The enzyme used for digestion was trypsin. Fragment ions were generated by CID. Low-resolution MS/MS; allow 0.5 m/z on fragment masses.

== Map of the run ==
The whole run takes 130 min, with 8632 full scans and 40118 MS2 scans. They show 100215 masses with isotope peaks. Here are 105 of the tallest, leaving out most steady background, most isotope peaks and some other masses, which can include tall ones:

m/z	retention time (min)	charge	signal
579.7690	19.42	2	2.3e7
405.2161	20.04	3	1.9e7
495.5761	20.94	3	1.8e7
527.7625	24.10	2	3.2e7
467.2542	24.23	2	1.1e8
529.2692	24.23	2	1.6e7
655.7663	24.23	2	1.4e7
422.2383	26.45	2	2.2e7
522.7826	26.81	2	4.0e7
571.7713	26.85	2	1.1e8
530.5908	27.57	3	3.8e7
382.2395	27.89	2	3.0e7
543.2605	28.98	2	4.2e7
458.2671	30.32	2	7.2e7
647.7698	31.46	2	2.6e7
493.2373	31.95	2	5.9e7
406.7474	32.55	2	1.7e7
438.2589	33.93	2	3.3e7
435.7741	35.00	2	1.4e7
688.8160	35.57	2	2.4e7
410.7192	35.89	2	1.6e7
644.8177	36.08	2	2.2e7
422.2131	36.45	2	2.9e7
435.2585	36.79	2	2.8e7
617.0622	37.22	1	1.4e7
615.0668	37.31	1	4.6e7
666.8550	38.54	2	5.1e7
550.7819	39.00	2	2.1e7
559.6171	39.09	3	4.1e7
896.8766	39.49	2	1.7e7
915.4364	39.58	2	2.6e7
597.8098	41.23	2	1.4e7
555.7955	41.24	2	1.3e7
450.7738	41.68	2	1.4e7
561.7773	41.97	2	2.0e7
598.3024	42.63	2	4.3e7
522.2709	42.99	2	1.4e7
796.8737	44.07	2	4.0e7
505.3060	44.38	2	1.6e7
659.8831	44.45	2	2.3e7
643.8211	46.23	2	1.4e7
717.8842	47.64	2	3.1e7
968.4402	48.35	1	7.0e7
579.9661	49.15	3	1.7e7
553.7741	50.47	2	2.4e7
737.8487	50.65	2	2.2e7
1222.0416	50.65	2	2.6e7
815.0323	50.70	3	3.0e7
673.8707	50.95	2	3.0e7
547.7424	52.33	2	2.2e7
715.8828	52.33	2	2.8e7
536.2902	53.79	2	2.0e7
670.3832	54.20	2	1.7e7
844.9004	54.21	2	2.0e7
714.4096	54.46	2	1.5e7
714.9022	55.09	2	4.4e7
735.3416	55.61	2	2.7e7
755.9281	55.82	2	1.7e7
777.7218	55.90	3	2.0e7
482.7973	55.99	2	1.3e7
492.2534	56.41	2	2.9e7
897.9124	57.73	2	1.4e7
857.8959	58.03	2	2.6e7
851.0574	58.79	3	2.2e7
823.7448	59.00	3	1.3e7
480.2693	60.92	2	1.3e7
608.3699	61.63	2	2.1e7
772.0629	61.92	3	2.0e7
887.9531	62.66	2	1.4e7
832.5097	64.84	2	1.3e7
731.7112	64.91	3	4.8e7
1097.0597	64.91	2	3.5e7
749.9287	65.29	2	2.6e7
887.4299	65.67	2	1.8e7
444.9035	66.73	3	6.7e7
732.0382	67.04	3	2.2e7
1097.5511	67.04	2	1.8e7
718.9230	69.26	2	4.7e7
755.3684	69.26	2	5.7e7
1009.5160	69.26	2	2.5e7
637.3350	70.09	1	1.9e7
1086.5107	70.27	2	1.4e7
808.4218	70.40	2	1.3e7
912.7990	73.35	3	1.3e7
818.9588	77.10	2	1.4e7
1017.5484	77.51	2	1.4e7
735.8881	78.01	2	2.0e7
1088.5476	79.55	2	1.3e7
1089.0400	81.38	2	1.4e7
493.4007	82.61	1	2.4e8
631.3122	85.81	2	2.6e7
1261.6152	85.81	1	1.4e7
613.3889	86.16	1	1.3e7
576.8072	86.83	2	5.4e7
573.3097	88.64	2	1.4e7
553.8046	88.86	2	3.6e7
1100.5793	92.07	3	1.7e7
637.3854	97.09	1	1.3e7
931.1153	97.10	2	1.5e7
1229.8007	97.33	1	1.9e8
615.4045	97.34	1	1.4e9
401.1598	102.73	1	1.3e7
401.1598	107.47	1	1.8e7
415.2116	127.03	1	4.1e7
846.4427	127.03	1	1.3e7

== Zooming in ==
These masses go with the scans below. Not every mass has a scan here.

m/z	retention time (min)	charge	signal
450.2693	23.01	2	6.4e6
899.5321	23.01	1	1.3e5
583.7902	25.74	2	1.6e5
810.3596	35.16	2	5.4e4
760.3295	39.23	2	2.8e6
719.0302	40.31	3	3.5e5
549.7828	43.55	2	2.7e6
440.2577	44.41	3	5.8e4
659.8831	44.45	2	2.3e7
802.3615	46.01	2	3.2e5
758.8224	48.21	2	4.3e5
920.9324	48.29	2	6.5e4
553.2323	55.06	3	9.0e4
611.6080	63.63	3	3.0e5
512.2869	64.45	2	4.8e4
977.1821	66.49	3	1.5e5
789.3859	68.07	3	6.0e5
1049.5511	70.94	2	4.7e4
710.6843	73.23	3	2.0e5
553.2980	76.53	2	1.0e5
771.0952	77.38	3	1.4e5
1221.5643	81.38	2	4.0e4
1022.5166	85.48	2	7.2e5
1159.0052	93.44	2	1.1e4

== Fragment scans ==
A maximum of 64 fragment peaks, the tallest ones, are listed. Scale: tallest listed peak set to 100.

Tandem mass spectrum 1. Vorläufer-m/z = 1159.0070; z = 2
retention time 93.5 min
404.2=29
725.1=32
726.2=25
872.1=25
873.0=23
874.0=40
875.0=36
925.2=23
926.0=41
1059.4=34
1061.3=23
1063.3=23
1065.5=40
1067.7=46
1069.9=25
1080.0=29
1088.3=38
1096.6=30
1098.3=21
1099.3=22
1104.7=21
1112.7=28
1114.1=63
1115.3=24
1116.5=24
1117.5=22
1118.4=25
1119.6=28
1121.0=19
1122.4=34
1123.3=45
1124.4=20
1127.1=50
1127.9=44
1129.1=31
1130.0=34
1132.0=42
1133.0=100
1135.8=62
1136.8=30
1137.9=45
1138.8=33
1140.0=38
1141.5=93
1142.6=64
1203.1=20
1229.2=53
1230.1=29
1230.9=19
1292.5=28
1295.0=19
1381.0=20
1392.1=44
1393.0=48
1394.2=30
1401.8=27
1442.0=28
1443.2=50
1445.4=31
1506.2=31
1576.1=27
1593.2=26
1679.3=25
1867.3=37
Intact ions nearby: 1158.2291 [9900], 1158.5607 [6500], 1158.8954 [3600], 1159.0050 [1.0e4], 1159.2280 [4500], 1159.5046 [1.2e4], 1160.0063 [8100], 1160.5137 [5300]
Fragment matches:
404.2 → y3 +C[Carbamidomethyl]PK
725.1 → y6 +SYA
872.1 → y7 +F
1114.1 → y9 +EL
1229.2 → y10 +D
925.2 → b8
1088.3 → b9 +Y
1203.1 → b10 +D
1445.4 → b12 +EL
1679.3 → b14 +FS
1115.3 → y9 M+1
1230.1 → y10 M+1
Putative peptide: YDDEAFALYDELFSYAC[Carbamidomethyl]PK
Probability: 90%

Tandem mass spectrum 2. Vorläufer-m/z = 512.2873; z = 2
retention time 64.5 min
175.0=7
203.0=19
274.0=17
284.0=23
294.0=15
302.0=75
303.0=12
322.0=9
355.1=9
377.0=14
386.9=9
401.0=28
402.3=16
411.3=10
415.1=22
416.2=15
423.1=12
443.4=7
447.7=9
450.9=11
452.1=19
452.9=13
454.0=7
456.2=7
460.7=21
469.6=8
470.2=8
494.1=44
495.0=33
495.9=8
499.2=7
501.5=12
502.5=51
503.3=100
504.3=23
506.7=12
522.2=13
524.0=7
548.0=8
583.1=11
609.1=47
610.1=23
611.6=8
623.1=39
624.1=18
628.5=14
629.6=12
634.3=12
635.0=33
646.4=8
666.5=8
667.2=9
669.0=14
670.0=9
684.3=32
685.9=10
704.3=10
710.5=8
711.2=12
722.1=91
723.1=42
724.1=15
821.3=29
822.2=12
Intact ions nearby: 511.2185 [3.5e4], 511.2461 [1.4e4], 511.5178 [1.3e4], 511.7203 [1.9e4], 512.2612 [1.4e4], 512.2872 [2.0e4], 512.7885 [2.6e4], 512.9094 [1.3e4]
Fragment matches:
322.0 → y2 +FR
522.2 → y4 +SL
609.1 → y5 +S
722.1 → y6 +L
821.3 → y7 +V
411.3 → y7²⁺
203.0 → b2 +MA
302.0 → b3 +V
415.1 → b4 +L
704.3 → y6-H2O
284.0 → b3-H2O
684.3 → b7-H2O
274.0 → a3
503.3 → precursor-H2O²⁺
610.1 → y5 M+1
723.1 → y6 M+1
822.2 → y7 M+1
Putative peptide: MAVLSSLFR
Probability: 99%

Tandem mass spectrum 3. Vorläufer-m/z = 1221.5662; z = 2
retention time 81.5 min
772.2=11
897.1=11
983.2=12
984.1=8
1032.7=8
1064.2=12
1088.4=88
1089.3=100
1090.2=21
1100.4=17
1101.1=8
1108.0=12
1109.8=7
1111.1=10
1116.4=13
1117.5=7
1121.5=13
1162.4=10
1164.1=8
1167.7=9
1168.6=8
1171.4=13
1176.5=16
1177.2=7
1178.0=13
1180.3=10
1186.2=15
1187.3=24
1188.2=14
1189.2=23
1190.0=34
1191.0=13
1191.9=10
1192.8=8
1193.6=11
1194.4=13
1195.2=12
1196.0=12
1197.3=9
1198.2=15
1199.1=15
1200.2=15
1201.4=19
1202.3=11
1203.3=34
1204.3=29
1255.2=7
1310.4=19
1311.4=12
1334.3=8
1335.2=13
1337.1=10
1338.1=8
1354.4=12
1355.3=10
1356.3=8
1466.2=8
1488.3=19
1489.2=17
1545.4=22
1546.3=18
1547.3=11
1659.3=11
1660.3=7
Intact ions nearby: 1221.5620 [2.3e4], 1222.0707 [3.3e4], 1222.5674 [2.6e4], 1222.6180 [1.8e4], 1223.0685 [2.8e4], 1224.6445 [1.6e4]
Fragment matches:
772.2 → y7
1088.4 → y10 +GC[Carbamidomethyl]V
1187.3 → y11 +V
1334.3 → y12 +F
1545.4 → y14 +PN
1064.2 → y19²⁺
897.1 → b8
1255.2 → b11 +PNF
1354.4 → b12 +V
1188.2 → y11 M+1
1355.3 → b12 M+1
1546.3 → y14 M+1
Putative peptide: ANEYASM[Oxidation]NPNFVGC[Carbamidomethyl]VENALGIR
Probability: 90%

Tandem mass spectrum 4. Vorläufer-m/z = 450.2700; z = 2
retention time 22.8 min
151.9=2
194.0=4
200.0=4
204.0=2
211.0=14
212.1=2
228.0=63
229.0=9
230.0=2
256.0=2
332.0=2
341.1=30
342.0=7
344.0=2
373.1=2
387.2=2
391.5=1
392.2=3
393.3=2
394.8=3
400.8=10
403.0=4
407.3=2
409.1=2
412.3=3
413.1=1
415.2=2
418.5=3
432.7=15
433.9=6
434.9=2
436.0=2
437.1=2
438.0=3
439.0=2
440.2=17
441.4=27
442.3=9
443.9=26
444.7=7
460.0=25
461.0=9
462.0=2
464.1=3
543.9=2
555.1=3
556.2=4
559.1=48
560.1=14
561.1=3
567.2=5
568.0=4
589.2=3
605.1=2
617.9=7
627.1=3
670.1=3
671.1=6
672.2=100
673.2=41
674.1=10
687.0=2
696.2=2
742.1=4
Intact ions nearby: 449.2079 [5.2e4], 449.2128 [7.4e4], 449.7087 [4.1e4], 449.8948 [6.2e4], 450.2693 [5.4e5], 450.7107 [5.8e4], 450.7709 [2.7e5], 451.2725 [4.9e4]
Fragment matches:
403.0 → y4
460.0 → y5 +G
559.1 → y6 +V
672.2 → y7 +I
400.8 → y8²⁺ +Q
228.0 → b2 +VQ
341.1 → b3 +I
440.2 → b4 +V
211.0 → b2-NH3
200.0 → a2
441.4 → precursor-H2O²⁺
461.0 → y5 M+1
560.1 → y6 M+1
673.2 → y7 M+1
Putative peptide: VQIVGAQGK
Probability: 99%

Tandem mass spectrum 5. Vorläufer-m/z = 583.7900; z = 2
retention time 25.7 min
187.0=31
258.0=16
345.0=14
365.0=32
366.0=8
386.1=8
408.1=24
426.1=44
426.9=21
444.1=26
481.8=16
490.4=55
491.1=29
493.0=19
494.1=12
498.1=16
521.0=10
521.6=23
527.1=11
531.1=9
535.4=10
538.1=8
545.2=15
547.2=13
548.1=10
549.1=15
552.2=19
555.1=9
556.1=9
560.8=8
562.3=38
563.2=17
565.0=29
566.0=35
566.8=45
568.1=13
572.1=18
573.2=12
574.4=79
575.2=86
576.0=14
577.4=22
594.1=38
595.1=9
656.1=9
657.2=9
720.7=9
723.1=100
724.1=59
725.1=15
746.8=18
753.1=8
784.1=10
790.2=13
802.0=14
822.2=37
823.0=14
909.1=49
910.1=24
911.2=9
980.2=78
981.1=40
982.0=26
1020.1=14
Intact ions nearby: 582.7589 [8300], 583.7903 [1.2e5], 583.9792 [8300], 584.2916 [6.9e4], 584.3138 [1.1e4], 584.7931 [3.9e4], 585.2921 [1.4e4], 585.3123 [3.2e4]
Fragment matches:
365.0 → y3 +SMK
493.0 → y4 +Q
594.1 → y5 +T
723.1 → y6 +E
822.2 → y7 +V
909.1 → y8 +S
980.2 → y9 +A
490.4 → y9²⁺
187.0 → b2 +SV
258.0 → b3 +A
345.0 → b4 +S
444.1 → b5 +V
802.0 → b8 +ETQ
1020.1 → b10 +SM
426.1 → b5-H2O
555.1 → b6-H2O
656.1 → b7-H2O
784.1 → b8-H2O
574.4 → precursor-H2O²⁺
366.0 → y3 M+1
595.1 → y5 M+1
724.1 → y6 M+1
823.0 → y7 M+1
910.1 → y8 M+1
981.1 → y9 M+1
Putative peptide: SVASVETQSMK
Probability: 99%

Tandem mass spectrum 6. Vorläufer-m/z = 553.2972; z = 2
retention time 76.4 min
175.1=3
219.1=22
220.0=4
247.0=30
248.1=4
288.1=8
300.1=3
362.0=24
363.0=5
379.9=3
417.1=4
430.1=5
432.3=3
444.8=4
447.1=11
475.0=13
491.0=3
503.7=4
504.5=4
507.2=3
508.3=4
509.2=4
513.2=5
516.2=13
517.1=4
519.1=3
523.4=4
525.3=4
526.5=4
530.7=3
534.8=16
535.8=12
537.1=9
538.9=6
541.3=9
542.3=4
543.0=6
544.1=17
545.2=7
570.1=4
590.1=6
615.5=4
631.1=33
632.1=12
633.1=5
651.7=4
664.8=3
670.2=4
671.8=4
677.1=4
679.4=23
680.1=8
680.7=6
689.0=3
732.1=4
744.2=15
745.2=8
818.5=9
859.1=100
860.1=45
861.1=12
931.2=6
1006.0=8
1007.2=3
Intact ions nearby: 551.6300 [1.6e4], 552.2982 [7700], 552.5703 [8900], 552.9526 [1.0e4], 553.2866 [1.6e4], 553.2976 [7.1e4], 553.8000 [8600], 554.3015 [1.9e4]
Fragment matches:
175.1 → y1 +R
288.1 → y2 +L
516.2 → y4 +DL
631.1 → y5 +D
744.2 → y6 +L
859.1 → y7 +D
247.0 → b2 +VF
362.0 → b3 +D
475.0 → b4 +L
590.1 → b5 +D
931.2 → b8 +DLL
219.1 → a2
447.1 → a4
544.1 → precursor-H2O²⁺
363.0 → b3 M+1
517.1 → y4 M+1
632.1 → y5 M+1
745.2 → y6 M+1
860.1 → y7 M+1
Putative peptide: VFDLDDLLR
Probability: 99%

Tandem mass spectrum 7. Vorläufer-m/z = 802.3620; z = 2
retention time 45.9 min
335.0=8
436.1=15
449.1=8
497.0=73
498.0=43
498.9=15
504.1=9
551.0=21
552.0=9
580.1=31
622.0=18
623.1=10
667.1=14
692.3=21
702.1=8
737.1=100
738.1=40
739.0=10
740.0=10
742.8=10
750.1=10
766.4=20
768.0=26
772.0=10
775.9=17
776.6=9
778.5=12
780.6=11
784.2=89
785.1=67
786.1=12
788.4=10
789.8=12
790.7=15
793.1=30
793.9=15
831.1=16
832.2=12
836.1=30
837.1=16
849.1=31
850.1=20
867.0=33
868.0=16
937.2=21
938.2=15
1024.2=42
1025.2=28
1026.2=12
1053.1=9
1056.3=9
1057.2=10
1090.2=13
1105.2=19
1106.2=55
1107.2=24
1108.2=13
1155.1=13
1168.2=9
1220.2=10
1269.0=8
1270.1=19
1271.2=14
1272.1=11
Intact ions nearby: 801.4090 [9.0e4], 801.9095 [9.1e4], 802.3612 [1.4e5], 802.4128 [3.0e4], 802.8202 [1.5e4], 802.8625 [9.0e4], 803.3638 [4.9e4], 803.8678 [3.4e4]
Fragment matches:
335.0 → y3 +STK
436.1 → y4 +T
551.0 → y5 +D
622.0 → y6 +A
737.1 → y7 +D
836.1 → y8 +V
937.2 → y9 +T
1024.2 → y10 +S
1155.1 → y11 +M
692.3 → y13²⁺ +ID
580.1 → b5
667.1 → b6 +S
768.0 → b7 +T
867.0 → b8 +V
1053.1 → b10 +DA
1168.2 → b11 +D
750.1 → b7-H2O
849.1 → b8-H2O
740.0 → a7
793.1 → precursor-H2O²⁺
623.1 → y6 M+1
738.1 → y7 M+1
837.1 → y8 M+1
850.1 → b8-H2O M+1
868.0 → b8 M+1
938.2 → y9 M+1
1025.2 → y10 M+1
Putative peptide: GYIDMSTVDADTSTK
Probability: 99%

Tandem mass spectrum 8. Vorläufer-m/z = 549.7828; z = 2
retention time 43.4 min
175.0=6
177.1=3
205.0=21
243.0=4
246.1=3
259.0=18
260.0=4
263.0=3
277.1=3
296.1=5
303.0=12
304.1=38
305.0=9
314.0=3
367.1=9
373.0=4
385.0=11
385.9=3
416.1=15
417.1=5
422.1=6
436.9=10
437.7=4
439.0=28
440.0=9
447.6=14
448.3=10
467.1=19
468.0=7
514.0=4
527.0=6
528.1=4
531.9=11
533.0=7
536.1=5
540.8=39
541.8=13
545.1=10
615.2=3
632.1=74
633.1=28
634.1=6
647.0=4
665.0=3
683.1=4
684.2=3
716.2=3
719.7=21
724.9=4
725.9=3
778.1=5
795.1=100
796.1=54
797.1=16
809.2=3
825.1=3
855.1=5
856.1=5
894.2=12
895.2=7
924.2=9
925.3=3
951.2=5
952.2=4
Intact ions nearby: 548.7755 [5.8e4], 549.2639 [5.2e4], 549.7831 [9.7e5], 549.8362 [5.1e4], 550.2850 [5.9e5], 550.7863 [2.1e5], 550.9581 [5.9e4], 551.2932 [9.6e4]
Fragment matches:
175.0 → y1 +R
303.0 → y2 +Q
416.1 → y3 +L
545.1 → y4 +E
632.1 → y5 +S
795.1 → y6 +Y
894.2 → y7 +V
447.6 → y7²⁺
205.0 → b2 +FG
304.1 → b3 +V
467.1 → b4 +Y
683.1 → b6 +SE
924.2 → b8 +LQ
615.2 → y5-NH3
536.1 → b5-H2O
177.1 → a2
540.8 → precursor-H2O²⁺
417.1 → y3 M+1
468.0 → b4 M+1
633.1 → y5 M+1
895.2 → y7 M+1
925.3 → b8 M+1
Putative peptide: FGVYSELQR
Probability: 99%

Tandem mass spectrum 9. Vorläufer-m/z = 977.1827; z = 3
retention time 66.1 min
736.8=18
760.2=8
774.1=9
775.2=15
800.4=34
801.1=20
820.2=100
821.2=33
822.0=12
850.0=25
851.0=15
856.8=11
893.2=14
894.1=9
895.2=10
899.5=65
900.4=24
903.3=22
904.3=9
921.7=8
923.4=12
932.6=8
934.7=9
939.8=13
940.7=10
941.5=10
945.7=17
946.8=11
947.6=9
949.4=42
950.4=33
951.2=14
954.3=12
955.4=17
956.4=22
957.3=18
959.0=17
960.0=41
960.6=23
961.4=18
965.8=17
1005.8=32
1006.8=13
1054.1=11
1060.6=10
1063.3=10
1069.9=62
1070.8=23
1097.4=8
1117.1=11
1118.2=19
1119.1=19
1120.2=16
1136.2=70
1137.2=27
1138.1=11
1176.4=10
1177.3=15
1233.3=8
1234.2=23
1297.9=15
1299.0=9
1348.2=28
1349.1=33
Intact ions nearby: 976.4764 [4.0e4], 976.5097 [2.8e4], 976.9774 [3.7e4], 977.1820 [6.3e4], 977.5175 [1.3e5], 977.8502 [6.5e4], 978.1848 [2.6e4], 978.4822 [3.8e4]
Fragment matches:
1060.6 → y10
800.4 → y15²⁺
850.0 → y16²⁺ +V
899.5 → y17²⁺ +V
949.4 → y18²⁺ +V
1005.8 → y19²⁺ +L
1069.9 → y21²⁺ +GA
1176.4 → y23²⁺ +NV
1233.3 → y24²⁺ +N
1297.9 → y25²⁺ +Q[Deamidated]
1348.2 → y26²⁺ +T
Putative peptide: SM[Oxidation]TQ[Deamidated]NNVGALVVVKPGEQTSIAGIITER
Probability: 35%
Other contenders: SM[Oxidation]TQN[Deamidated]NVGALVVVKPGEQTSIAGIITER (35%); SM[Oxidation]TQNN[Deamidated]VGALVVVKPGEQTSIAGIITER (25%)
The peaks do not settle the modification site.

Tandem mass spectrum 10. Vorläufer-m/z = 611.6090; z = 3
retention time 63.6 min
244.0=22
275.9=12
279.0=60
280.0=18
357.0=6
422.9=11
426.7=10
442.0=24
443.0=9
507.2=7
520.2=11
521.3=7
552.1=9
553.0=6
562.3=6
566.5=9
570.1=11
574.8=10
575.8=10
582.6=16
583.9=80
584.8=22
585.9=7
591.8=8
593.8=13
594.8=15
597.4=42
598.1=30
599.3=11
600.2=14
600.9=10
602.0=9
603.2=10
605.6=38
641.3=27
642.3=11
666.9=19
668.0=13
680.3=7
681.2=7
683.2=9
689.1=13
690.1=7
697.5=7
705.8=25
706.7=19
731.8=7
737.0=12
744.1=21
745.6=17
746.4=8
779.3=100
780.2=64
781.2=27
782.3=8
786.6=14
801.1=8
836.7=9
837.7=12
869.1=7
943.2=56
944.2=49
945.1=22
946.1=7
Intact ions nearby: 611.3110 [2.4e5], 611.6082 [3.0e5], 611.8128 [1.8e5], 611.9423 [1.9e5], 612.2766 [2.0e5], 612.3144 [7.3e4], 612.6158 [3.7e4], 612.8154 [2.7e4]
Fragment matches:
244.0 → y2 +PK
583.9 → y9²⁺
641.3 → y10²⁺ +D
705.8 → y11²⁺ +E
779.3 → y12²⁺ +F
520.2 → y12³⁺
836.7 → y13²⁺ +D
275.9 → b2 +C[Carbamidomethyl]D
422.9 → b3 +F
552.1 → b4 +E
689.1 → b10²⁺
680.3 → b10-H2O²⁺
737.0 → b11-H2O²⁺
605.6 → precursor-H2O³⁺
Putative peptide: C[Carbamidomethyl]DFEDC[Carbamidomethyl]HWLNIVPK
Probability: 99%

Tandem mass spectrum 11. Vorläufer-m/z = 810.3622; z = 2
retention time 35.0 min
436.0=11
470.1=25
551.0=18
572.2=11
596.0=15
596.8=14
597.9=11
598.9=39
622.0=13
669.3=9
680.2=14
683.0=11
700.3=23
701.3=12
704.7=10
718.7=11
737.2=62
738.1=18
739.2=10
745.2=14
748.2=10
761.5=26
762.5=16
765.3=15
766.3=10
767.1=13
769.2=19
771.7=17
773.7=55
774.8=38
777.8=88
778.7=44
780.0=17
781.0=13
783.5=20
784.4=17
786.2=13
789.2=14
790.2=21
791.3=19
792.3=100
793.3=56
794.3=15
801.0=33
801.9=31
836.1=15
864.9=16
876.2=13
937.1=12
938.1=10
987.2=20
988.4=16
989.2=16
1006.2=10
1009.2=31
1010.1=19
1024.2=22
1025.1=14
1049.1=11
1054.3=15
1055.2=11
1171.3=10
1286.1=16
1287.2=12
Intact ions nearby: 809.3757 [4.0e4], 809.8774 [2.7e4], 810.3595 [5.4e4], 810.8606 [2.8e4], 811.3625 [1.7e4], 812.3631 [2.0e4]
Compared with scan 7, the neutral mass is about 16.00 Da heavier. Recurring here: scan 7's y4, y5, y6, y7, y8, y9 and y10. Moved by the same mass, divided by the ion's charge: that scan's b5 to 596.0, b6 to 683.0, y11 to 1171.3, y13²⁺ to 700.3.
Fragment matches:
436.0 → y4
551.0 → y5 +D
622.0 → y6 +A
737.2 → y7 +D
836.1 → y8 +V
937.1 → y9 +T
1024.2 → y10 +S
1171.3 → y11 +M[Oxidation]
700.3 → y13²⁺ +ID
596.0 → b5
683.0 → b6 +S
801.0 → precursor-H2O²⁺
738.1 → y7 M+1
1025.1 → y10 M+1
Putative peptide: GYIDM[Oxidation]STVDADTSTK
Probability: 99%

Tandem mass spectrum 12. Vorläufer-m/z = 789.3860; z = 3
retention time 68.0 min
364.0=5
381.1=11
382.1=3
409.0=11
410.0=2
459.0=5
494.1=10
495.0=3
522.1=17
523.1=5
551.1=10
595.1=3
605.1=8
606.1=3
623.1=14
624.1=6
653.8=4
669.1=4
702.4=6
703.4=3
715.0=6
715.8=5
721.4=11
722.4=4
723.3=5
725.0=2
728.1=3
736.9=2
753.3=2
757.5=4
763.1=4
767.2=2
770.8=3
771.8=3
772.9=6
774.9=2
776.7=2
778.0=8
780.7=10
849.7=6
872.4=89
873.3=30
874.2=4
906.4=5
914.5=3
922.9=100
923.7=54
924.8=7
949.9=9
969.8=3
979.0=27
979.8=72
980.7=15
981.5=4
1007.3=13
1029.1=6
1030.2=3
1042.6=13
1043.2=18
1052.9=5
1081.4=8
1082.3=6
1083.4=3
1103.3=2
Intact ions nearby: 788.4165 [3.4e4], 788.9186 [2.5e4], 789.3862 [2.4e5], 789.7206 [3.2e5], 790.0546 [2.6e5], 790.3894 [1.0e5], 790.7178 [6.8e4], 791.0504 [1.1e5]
Fragment matches:
780.7 → y14²⁺
872.4 → y16²⁺ +PS
922.9 → y17²⁺ +T
979.8 → y18²⁺ +I
1052.9 → y19²⁺ +F
1081.4 → y20²⁺ +G
721.4 → y20³⁺
409.0 → b4
522.1 → b5 +I
623.1 → b6 +T
605.1 → b6-H2O
381.1 → a4
494.1 → a5
410.0 → b4 M+1
523.1 → b5 M+1
606.1 → b6-H2O M+1
624.1 → b6 M+1
Putative peptide: GFGFITPSDGGEDLFVHQSSIR
Probability: 90%

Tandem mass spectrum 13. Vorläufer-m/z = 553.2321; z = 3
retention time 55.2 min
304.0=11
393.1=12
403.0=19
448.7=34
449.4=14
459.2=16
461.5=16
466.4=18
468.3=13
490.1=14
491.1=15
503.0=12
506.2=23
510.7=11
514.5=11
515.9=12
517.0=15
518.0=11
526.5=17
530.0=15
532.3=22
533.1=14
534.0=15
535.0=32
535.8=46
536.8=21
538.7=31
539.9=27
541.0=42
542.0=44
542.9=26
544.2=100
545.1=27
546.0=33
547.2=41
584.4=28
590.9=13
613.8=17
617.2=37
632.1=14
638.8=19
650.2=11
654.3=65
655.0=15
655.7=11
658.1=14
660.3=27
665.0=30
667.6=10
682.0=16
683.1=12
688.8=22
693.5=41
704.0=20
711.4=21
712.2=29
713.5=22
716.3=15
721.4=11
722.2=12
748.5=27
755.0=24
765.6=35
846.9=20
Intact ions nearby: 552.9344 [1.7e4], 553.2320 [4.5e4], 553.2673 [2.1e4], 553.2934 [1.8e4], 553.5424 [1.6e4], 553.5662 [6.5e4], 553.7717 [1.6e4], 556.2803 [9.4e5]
Fragment matches: nothing assigned
Putative peptide: not identified

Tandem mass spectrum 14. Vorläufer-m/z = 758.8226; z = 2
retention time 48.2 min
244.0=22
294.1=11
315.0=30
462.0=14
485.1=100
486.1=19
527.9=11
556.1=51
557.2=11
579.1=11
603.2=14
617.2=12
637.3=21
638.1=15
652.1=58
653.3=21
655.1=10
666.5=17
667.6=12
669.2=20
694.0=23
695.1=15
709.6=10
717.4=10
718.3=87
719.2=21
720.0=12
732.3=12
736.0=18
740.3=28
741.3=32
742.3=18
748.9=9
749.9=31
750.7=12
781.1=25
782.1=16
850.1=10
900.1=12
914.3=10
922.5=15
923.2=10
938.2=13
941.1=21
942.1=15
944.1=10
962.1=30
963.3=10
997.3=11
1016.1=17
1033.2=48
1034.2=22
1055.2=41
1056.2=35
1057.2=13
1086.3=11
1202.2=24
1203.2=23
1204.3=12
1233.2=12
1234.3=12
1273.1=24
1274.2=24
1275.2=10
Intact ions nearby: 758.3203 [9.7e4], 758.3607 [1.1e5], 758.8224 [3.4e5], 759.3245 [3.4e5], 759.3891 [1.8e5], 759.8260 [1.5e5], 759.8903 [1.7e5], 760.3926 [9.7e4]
Fragment matches:
294.1 → y2 +FK
579.1 → y5 +GDL
694.0 → y6 +N[Deamidated]
781.1 → y7 +S
941.1 → y8 +C[Carbamidomethyl]
1055.2 → y9 +N
527.9 → y9²⁺
1202.2 → y10 +F
1273.1 → y11 +A
637.3 → y11²⁺
244.0 → b2 +NE
315.0 → b3 +A
462.0 → b4 +F
736.0 → b6 +NC[Carbamidomethyl]
938.2 → b8 +SN[Deamidated]
749.9 → precursor-H2O²⁺
782.1 → y7 M+1
942.1 → y8 M+1
1203.2 → y10 M+1
1274.2 → y11 M+1
Putative peptide: NEAFNC[Carbamidomethyl]SN[Deamidated]GDLFK
Probability: 98%

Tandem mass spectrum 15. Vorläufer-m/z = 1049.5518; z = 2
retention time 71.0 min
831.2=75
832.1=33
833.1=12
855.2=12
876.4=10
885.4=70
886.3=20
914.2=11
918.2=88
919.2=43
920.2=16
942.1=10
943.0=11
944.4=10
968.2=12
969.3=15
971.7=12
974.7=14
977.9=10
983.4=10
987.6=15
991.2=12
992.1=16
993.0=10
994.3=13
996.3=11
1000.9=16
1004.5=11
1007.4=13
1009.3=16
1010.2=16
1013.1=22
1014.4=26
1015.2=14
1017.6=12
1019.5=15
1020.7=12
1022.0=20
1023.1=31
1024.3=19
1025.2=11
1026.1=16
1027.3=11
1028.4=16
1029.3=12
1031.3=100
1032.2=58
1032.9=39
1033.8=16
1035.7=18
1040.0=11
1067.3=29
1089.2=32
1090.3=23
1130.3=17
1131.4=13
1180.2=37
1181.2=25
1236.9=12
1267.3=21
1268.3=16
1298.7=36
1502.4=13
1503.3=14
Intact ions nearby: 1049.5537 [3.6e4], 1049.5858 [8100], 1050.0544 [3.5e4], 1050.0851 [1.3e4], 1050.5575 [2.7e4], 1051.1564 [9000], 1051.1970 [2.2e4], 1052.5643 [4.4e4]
Fragment matches:
831.2 → y7
918.2 → y8 +S
1031.3 → y9 +L
1130.3 → y10 +V
1502.4 → y14
885.4 → y17²⁺ +PVA
855.2 → b10
968.2 → b11 +L
1067.3 → b12 +V
832.1 → y7 M+1
919.2 → y8 M+1
1032.2 → y9 M+1
1131.4 → y10 M+1
1503.3 → y14 M+1
Putative peptide: SGALPVAGSDLVLSPAQWSSR
Probability: 90%

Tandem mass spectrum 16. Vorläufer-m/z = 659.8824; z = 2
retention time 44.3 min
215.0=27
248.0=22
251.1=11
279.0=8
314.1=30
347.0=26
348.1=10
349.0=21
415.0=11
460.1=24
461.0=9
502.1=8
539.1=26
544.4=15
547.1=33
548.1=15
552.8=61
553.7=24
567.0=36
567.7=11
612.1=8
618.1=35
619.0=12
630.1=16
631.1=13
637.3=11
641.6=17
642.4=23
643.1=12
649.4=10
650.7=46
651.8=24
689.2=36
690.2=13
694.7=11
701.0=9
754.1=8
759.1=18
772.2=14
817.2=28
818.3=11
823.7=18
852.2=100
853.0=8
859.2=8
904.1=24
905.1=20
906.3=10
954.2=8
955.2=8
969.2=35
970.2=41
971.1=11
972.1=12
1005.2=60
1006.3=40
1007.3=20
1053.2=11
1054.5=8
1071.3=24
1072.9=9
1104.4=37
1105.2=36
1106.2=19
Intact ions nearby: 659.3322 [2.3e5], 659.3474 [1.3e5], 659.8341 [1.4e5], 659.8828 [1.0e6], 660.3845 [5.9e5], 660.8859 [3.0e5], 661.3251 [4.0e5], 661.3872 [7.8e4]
Fragment matches:
248.0 → y2 +TK
347.0 → y3 +V
460.1 → y4 +L
547.1 → y5 +S
618.1 → y6 +A
689.2 → y7 +A
817.2 → y8 +Q
904.1 → y9 +S
1005.2 → y10 +T
1104.4 → y11 +V
552.8 → y11²⁺
215.0 → b2 +TL
314.1 → b3 +V
415.0 → b4 +T
502.1 → b5 +S
630.1 → b6 +Q
701.0 → b7 +A
772.2 → b8 +A
859.2 → b9 +S
1071.3 → b11 +LV
612.1 → b6-H2O
754.1 → b8-H2O
954.2 → b10-H2O
1054.5 → b11-NH3
650.7 → precursor-H2O²⁺
461.0 → y4 M+1
548.1 → y5 M+1
619.0 → y6 M+1
690.2 → y7 M+1
818.3 → y8 M+1
1006.3 → y10 M+1
Putative peptide: TLVTSQAASLVTK
Probability: 99%

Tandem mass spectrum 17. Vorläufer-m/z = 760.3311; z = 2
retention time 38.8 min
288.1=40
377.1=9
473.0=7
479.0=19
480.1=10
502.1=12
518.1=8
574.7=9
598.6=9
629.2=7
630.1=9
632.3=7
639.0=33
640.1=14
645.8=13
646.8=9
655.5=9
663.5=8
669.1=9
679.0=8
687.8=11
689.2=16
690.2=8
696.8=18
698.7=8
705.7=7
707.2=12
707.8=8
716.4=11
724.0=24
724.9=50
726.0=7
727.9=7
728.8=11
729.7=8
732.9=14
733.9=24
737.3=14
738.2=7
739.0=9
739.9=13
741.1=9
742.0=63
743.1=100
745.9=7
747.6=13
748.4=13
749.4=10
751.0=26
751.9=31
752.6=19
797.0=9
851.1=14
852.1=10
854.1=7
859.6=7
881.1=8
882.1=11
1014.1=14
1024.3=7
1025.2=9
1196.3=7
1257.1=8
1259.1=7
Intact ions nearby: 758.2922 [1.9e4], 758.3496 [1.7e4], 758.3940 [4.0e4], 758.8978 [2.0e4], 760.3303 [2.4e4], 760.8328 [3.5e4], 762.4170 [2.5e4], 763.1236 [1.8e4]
Fragment matches:
479.0 → y4
639.0 → y5 +C[Carbamidomethyl]
751.9 → y6 +I
851.1 → y7 +V
1014.1 → y8 +Y
629.2 → y10²⁺ +NE
377.1 → b3 +YVN
669.1 → b5 +EY
881.1 → b7 +VI
1024.3 → b8-NH3
1196.3 → b10-NH3
640.1 → y5 M+1
Putative peptide: YVNEYVIC[Carbamidomethyl]N[Deamidated]GC[Carbamidomethyl]K
Probability: 95%

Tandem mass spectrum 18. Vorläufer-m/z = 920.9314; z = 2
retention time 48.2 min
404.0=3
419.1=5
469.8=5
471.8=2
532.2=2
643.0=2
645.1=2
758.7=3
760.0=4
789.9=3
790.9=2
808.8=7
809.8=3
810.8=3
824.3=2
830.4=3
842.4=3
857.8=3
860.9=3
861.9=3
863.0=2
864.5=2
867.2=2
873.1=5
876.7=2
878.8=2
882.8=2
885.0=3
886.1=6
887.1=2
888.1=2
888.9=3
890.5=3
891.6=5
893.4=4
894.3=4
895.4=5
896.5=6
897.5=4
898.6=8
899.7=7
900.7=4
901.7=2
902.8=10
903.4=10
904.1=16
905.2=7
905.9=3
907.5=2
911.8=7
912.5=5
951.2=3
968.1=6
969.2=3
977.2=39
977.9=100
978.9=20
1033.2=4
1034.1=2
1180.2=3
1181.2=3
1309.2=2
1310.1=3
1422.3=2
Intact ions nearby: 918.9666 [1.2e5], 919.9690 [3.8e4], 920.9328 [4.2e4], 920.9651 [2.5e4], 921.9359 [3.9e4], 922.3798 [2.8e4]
Fragment matches:
419.1 → y4
1180.2 → y11
404.0 → b5
643.0 → b8-H2O
911.8 → precursor-H2O²⁺
1181.2 → y11 M+1
Putative peptide: TGGTSGAEFDGTDLIGNTK
Probability: 90%

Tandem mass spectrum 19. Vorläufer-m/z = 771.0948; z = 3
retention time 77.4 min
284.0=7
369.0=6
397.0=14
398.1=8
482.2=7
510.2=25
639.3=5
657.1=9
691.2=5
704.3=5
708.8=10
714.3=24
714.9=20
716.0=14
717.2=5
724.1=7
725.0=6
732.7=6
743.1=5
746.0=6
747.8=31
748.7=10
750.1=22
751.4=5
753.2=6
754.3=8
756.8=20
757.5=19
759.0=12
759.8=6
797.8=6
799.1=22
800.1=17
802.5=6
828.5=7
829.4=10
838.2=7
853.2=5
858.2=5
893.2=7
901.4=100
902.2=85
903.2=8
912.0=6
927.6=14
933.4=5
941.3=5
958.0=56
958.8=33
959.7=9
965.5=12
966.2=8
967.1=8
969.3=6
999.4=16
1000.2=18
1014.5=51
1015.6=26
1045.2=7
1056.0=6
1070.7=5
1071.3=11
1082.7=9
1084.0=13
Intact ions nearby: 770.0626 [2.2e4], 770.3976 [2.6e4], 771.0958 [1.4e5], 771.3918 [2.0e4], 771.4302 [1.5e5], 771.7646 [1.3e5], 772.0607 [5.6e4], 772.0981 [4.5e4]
Fragment matches:
799.1 → y6
999.4 → y8 +SI
802.5 → y13²⁺
901.4 → y15²⁺ +PT
958.0 → y16²⁺ +L
1014.5 → y17²⁺ +I
714.3 → y18³⁺ +I
284.0 → b3 +GII
397.0 → b4 +I
510.2 → b5 +L
657.1 → b12²⁺
756.8 → b14²⁺ +SI
838.2 → b15²⁺ +Y
969.3 → b17²⁺ +DF
1082.7 → b19²⁺ +NL
747.8 → b14-H2O²⁺
829.4 → b15-H2O²⁺
1071.3 → b10 or y18²⁺
Putative peptide: GIIILPTEHPLQSIYDFNLK
Probability: 99%

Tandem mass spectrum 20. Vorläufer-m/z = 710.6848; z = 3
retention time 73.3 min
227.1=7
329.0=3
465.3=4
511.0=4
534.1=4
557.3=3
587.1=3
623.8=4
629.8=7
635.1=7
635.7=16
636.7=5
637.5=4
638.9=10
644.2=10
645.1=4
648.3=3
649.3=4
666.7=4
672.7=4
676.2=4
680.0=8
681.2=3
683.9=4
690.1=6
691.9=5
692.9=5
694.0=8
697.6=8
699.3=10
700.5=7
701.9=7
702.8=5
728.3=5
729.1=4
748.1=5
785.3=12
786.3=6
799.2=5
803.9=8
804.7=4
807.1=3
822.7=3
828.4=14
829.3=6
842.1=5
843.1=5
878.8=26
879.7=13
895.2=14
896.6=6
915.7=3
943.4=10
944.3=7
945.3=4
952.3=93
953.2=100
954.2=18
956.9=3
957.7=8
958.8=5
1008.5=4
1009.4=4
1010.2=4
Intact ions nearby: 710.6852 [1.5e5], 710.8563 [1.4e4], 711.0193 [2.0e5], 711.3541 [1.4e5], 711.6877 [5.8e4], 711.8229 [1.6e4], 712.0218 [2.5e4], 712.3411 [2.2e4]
Fragment matches:
648.3 → y10²⁺
728.3 → y11²⁺ +C[Carbamidomethyl]
785.3 → y12²⁺ +L
828.4 → y13²⁺ +S
878.8 → y14²⁺ +T
952.3 → y15²⁺ +F
227.1 → b2 +IL
644.2 → b11²⁺
943.4 → y15-H2O²⁺
635.7 → y15³⁺ or b11-H2O²⁺
Putative peptide: ILFTSLC[Carbamidomethyl]HTDVYFWEAK
Probability: 99%

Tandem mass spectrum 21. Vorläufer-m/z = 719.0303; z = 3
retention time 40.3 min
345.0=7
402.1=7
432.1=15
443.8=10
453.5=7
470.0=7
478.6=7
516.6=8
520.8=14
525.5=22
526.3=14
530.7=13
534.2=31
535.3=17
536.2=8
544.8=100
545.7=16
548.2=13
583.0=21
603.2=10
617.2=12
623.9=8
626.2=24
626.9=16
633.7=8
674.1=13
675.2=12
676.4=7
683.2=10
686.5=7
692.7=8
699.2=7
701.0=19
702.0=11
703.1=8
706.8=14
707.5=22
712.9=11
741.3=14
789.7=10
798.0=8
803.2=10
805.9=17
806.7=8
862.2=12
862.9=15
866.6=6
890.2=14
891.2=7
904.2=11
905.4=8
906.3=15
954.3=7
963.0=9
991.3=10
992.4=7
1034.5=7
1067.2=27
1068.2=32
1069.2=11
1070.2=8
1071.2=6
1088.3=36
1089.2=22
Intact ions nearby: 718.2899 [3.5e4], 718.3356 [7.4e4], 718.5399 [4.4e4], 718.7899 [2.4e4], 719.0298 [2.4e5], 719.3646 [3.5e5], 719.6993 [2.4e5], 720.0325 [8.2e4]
Fragment matches:
345.0 → y3 +IGR
432.1 → y4 +S
674.1 → y6 +EL
803.2 → y7 +E
402.1 → y7²⁺
890.2 → y8 +S
991.3 → y9 +T
1088.3 → y10 +P
544.8 → y10²⁺
626.2 → y11²⁺ +Y
904.2 → b8
1067.2 → b9 +Y
534.2 → b9²⁺
583.0 → b10²⁺ +P
805.9 → b14²⁺
862.2 → b15²⁺ +L
741.3 → b13²⁺ or y13²⁺
712.9 → precursor-H2O³⁺
891.2 → y8 M+1
905.4 → b8 M+1
992.4 → y9 M+1
1089.2 → y10 M+1
Putative peptide: LAQHQPTQYPTSEELSIGR
Probability: 99%

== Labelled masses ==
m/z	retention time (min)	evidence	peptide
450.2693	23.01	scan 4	VQIVGAQGK
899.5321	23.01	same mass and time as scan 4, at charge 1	VQIVGAQGK
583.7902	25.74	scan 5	SVASVETQSMK
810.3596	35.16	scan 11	GYIDM[Oxidation]STVDADTSTK
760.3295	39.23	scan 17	YVNEYVIC[Carbamidomethyl]N[Deamidated]GC[Carbamidomethyl]K
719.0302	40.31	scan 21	LAQHQPTQYPTSEELSIGR
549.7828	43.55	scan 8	FGVYSELQR
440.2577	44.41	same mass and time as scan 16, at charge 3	TLVTSQAASLVTK
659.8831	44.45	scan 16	TLVTSQAASLVTK
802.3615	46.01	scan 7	GYIDMSTVDADTSTK
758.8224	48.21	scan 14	NEAFNC[Carbamidomethyl]SN[Deamidated]GDLFK
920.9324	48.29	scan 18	TGGTSGAEFDGTDLIGNTK
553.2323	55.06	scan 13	no label
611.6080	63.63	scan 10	C[Carbamidomethyl]DFEDC[Carbamidomethyl]HWLNIVPK
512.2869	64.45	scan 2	MAVLSSLFR
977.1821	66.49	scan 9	SM[Oxidation]TQ[Deamidated]NNVGALVVVKPGEQTSIAGIITER (site uncertain)
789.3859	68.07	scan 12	GFGFITPSDGGEDLFVHQSSIR
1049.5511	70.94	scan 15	SGALPVAGSDLVLSPAQWSSR
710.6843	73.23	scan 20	ILFTSLC[Carbamidomethyl]HTDVYFWEAK
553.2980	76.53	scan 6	VFDLDDLLR
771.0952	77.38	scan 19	GIIILPTEHPLQSIYDFNLK
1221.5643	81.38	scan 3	ANEYASM[Oxidation]NPNFVGC[Carbamidomethyl]VENALGIR
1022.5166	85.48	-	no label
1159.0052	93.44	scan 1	YDDEAFALYDELFSYAC[Carbamidomethyl]PK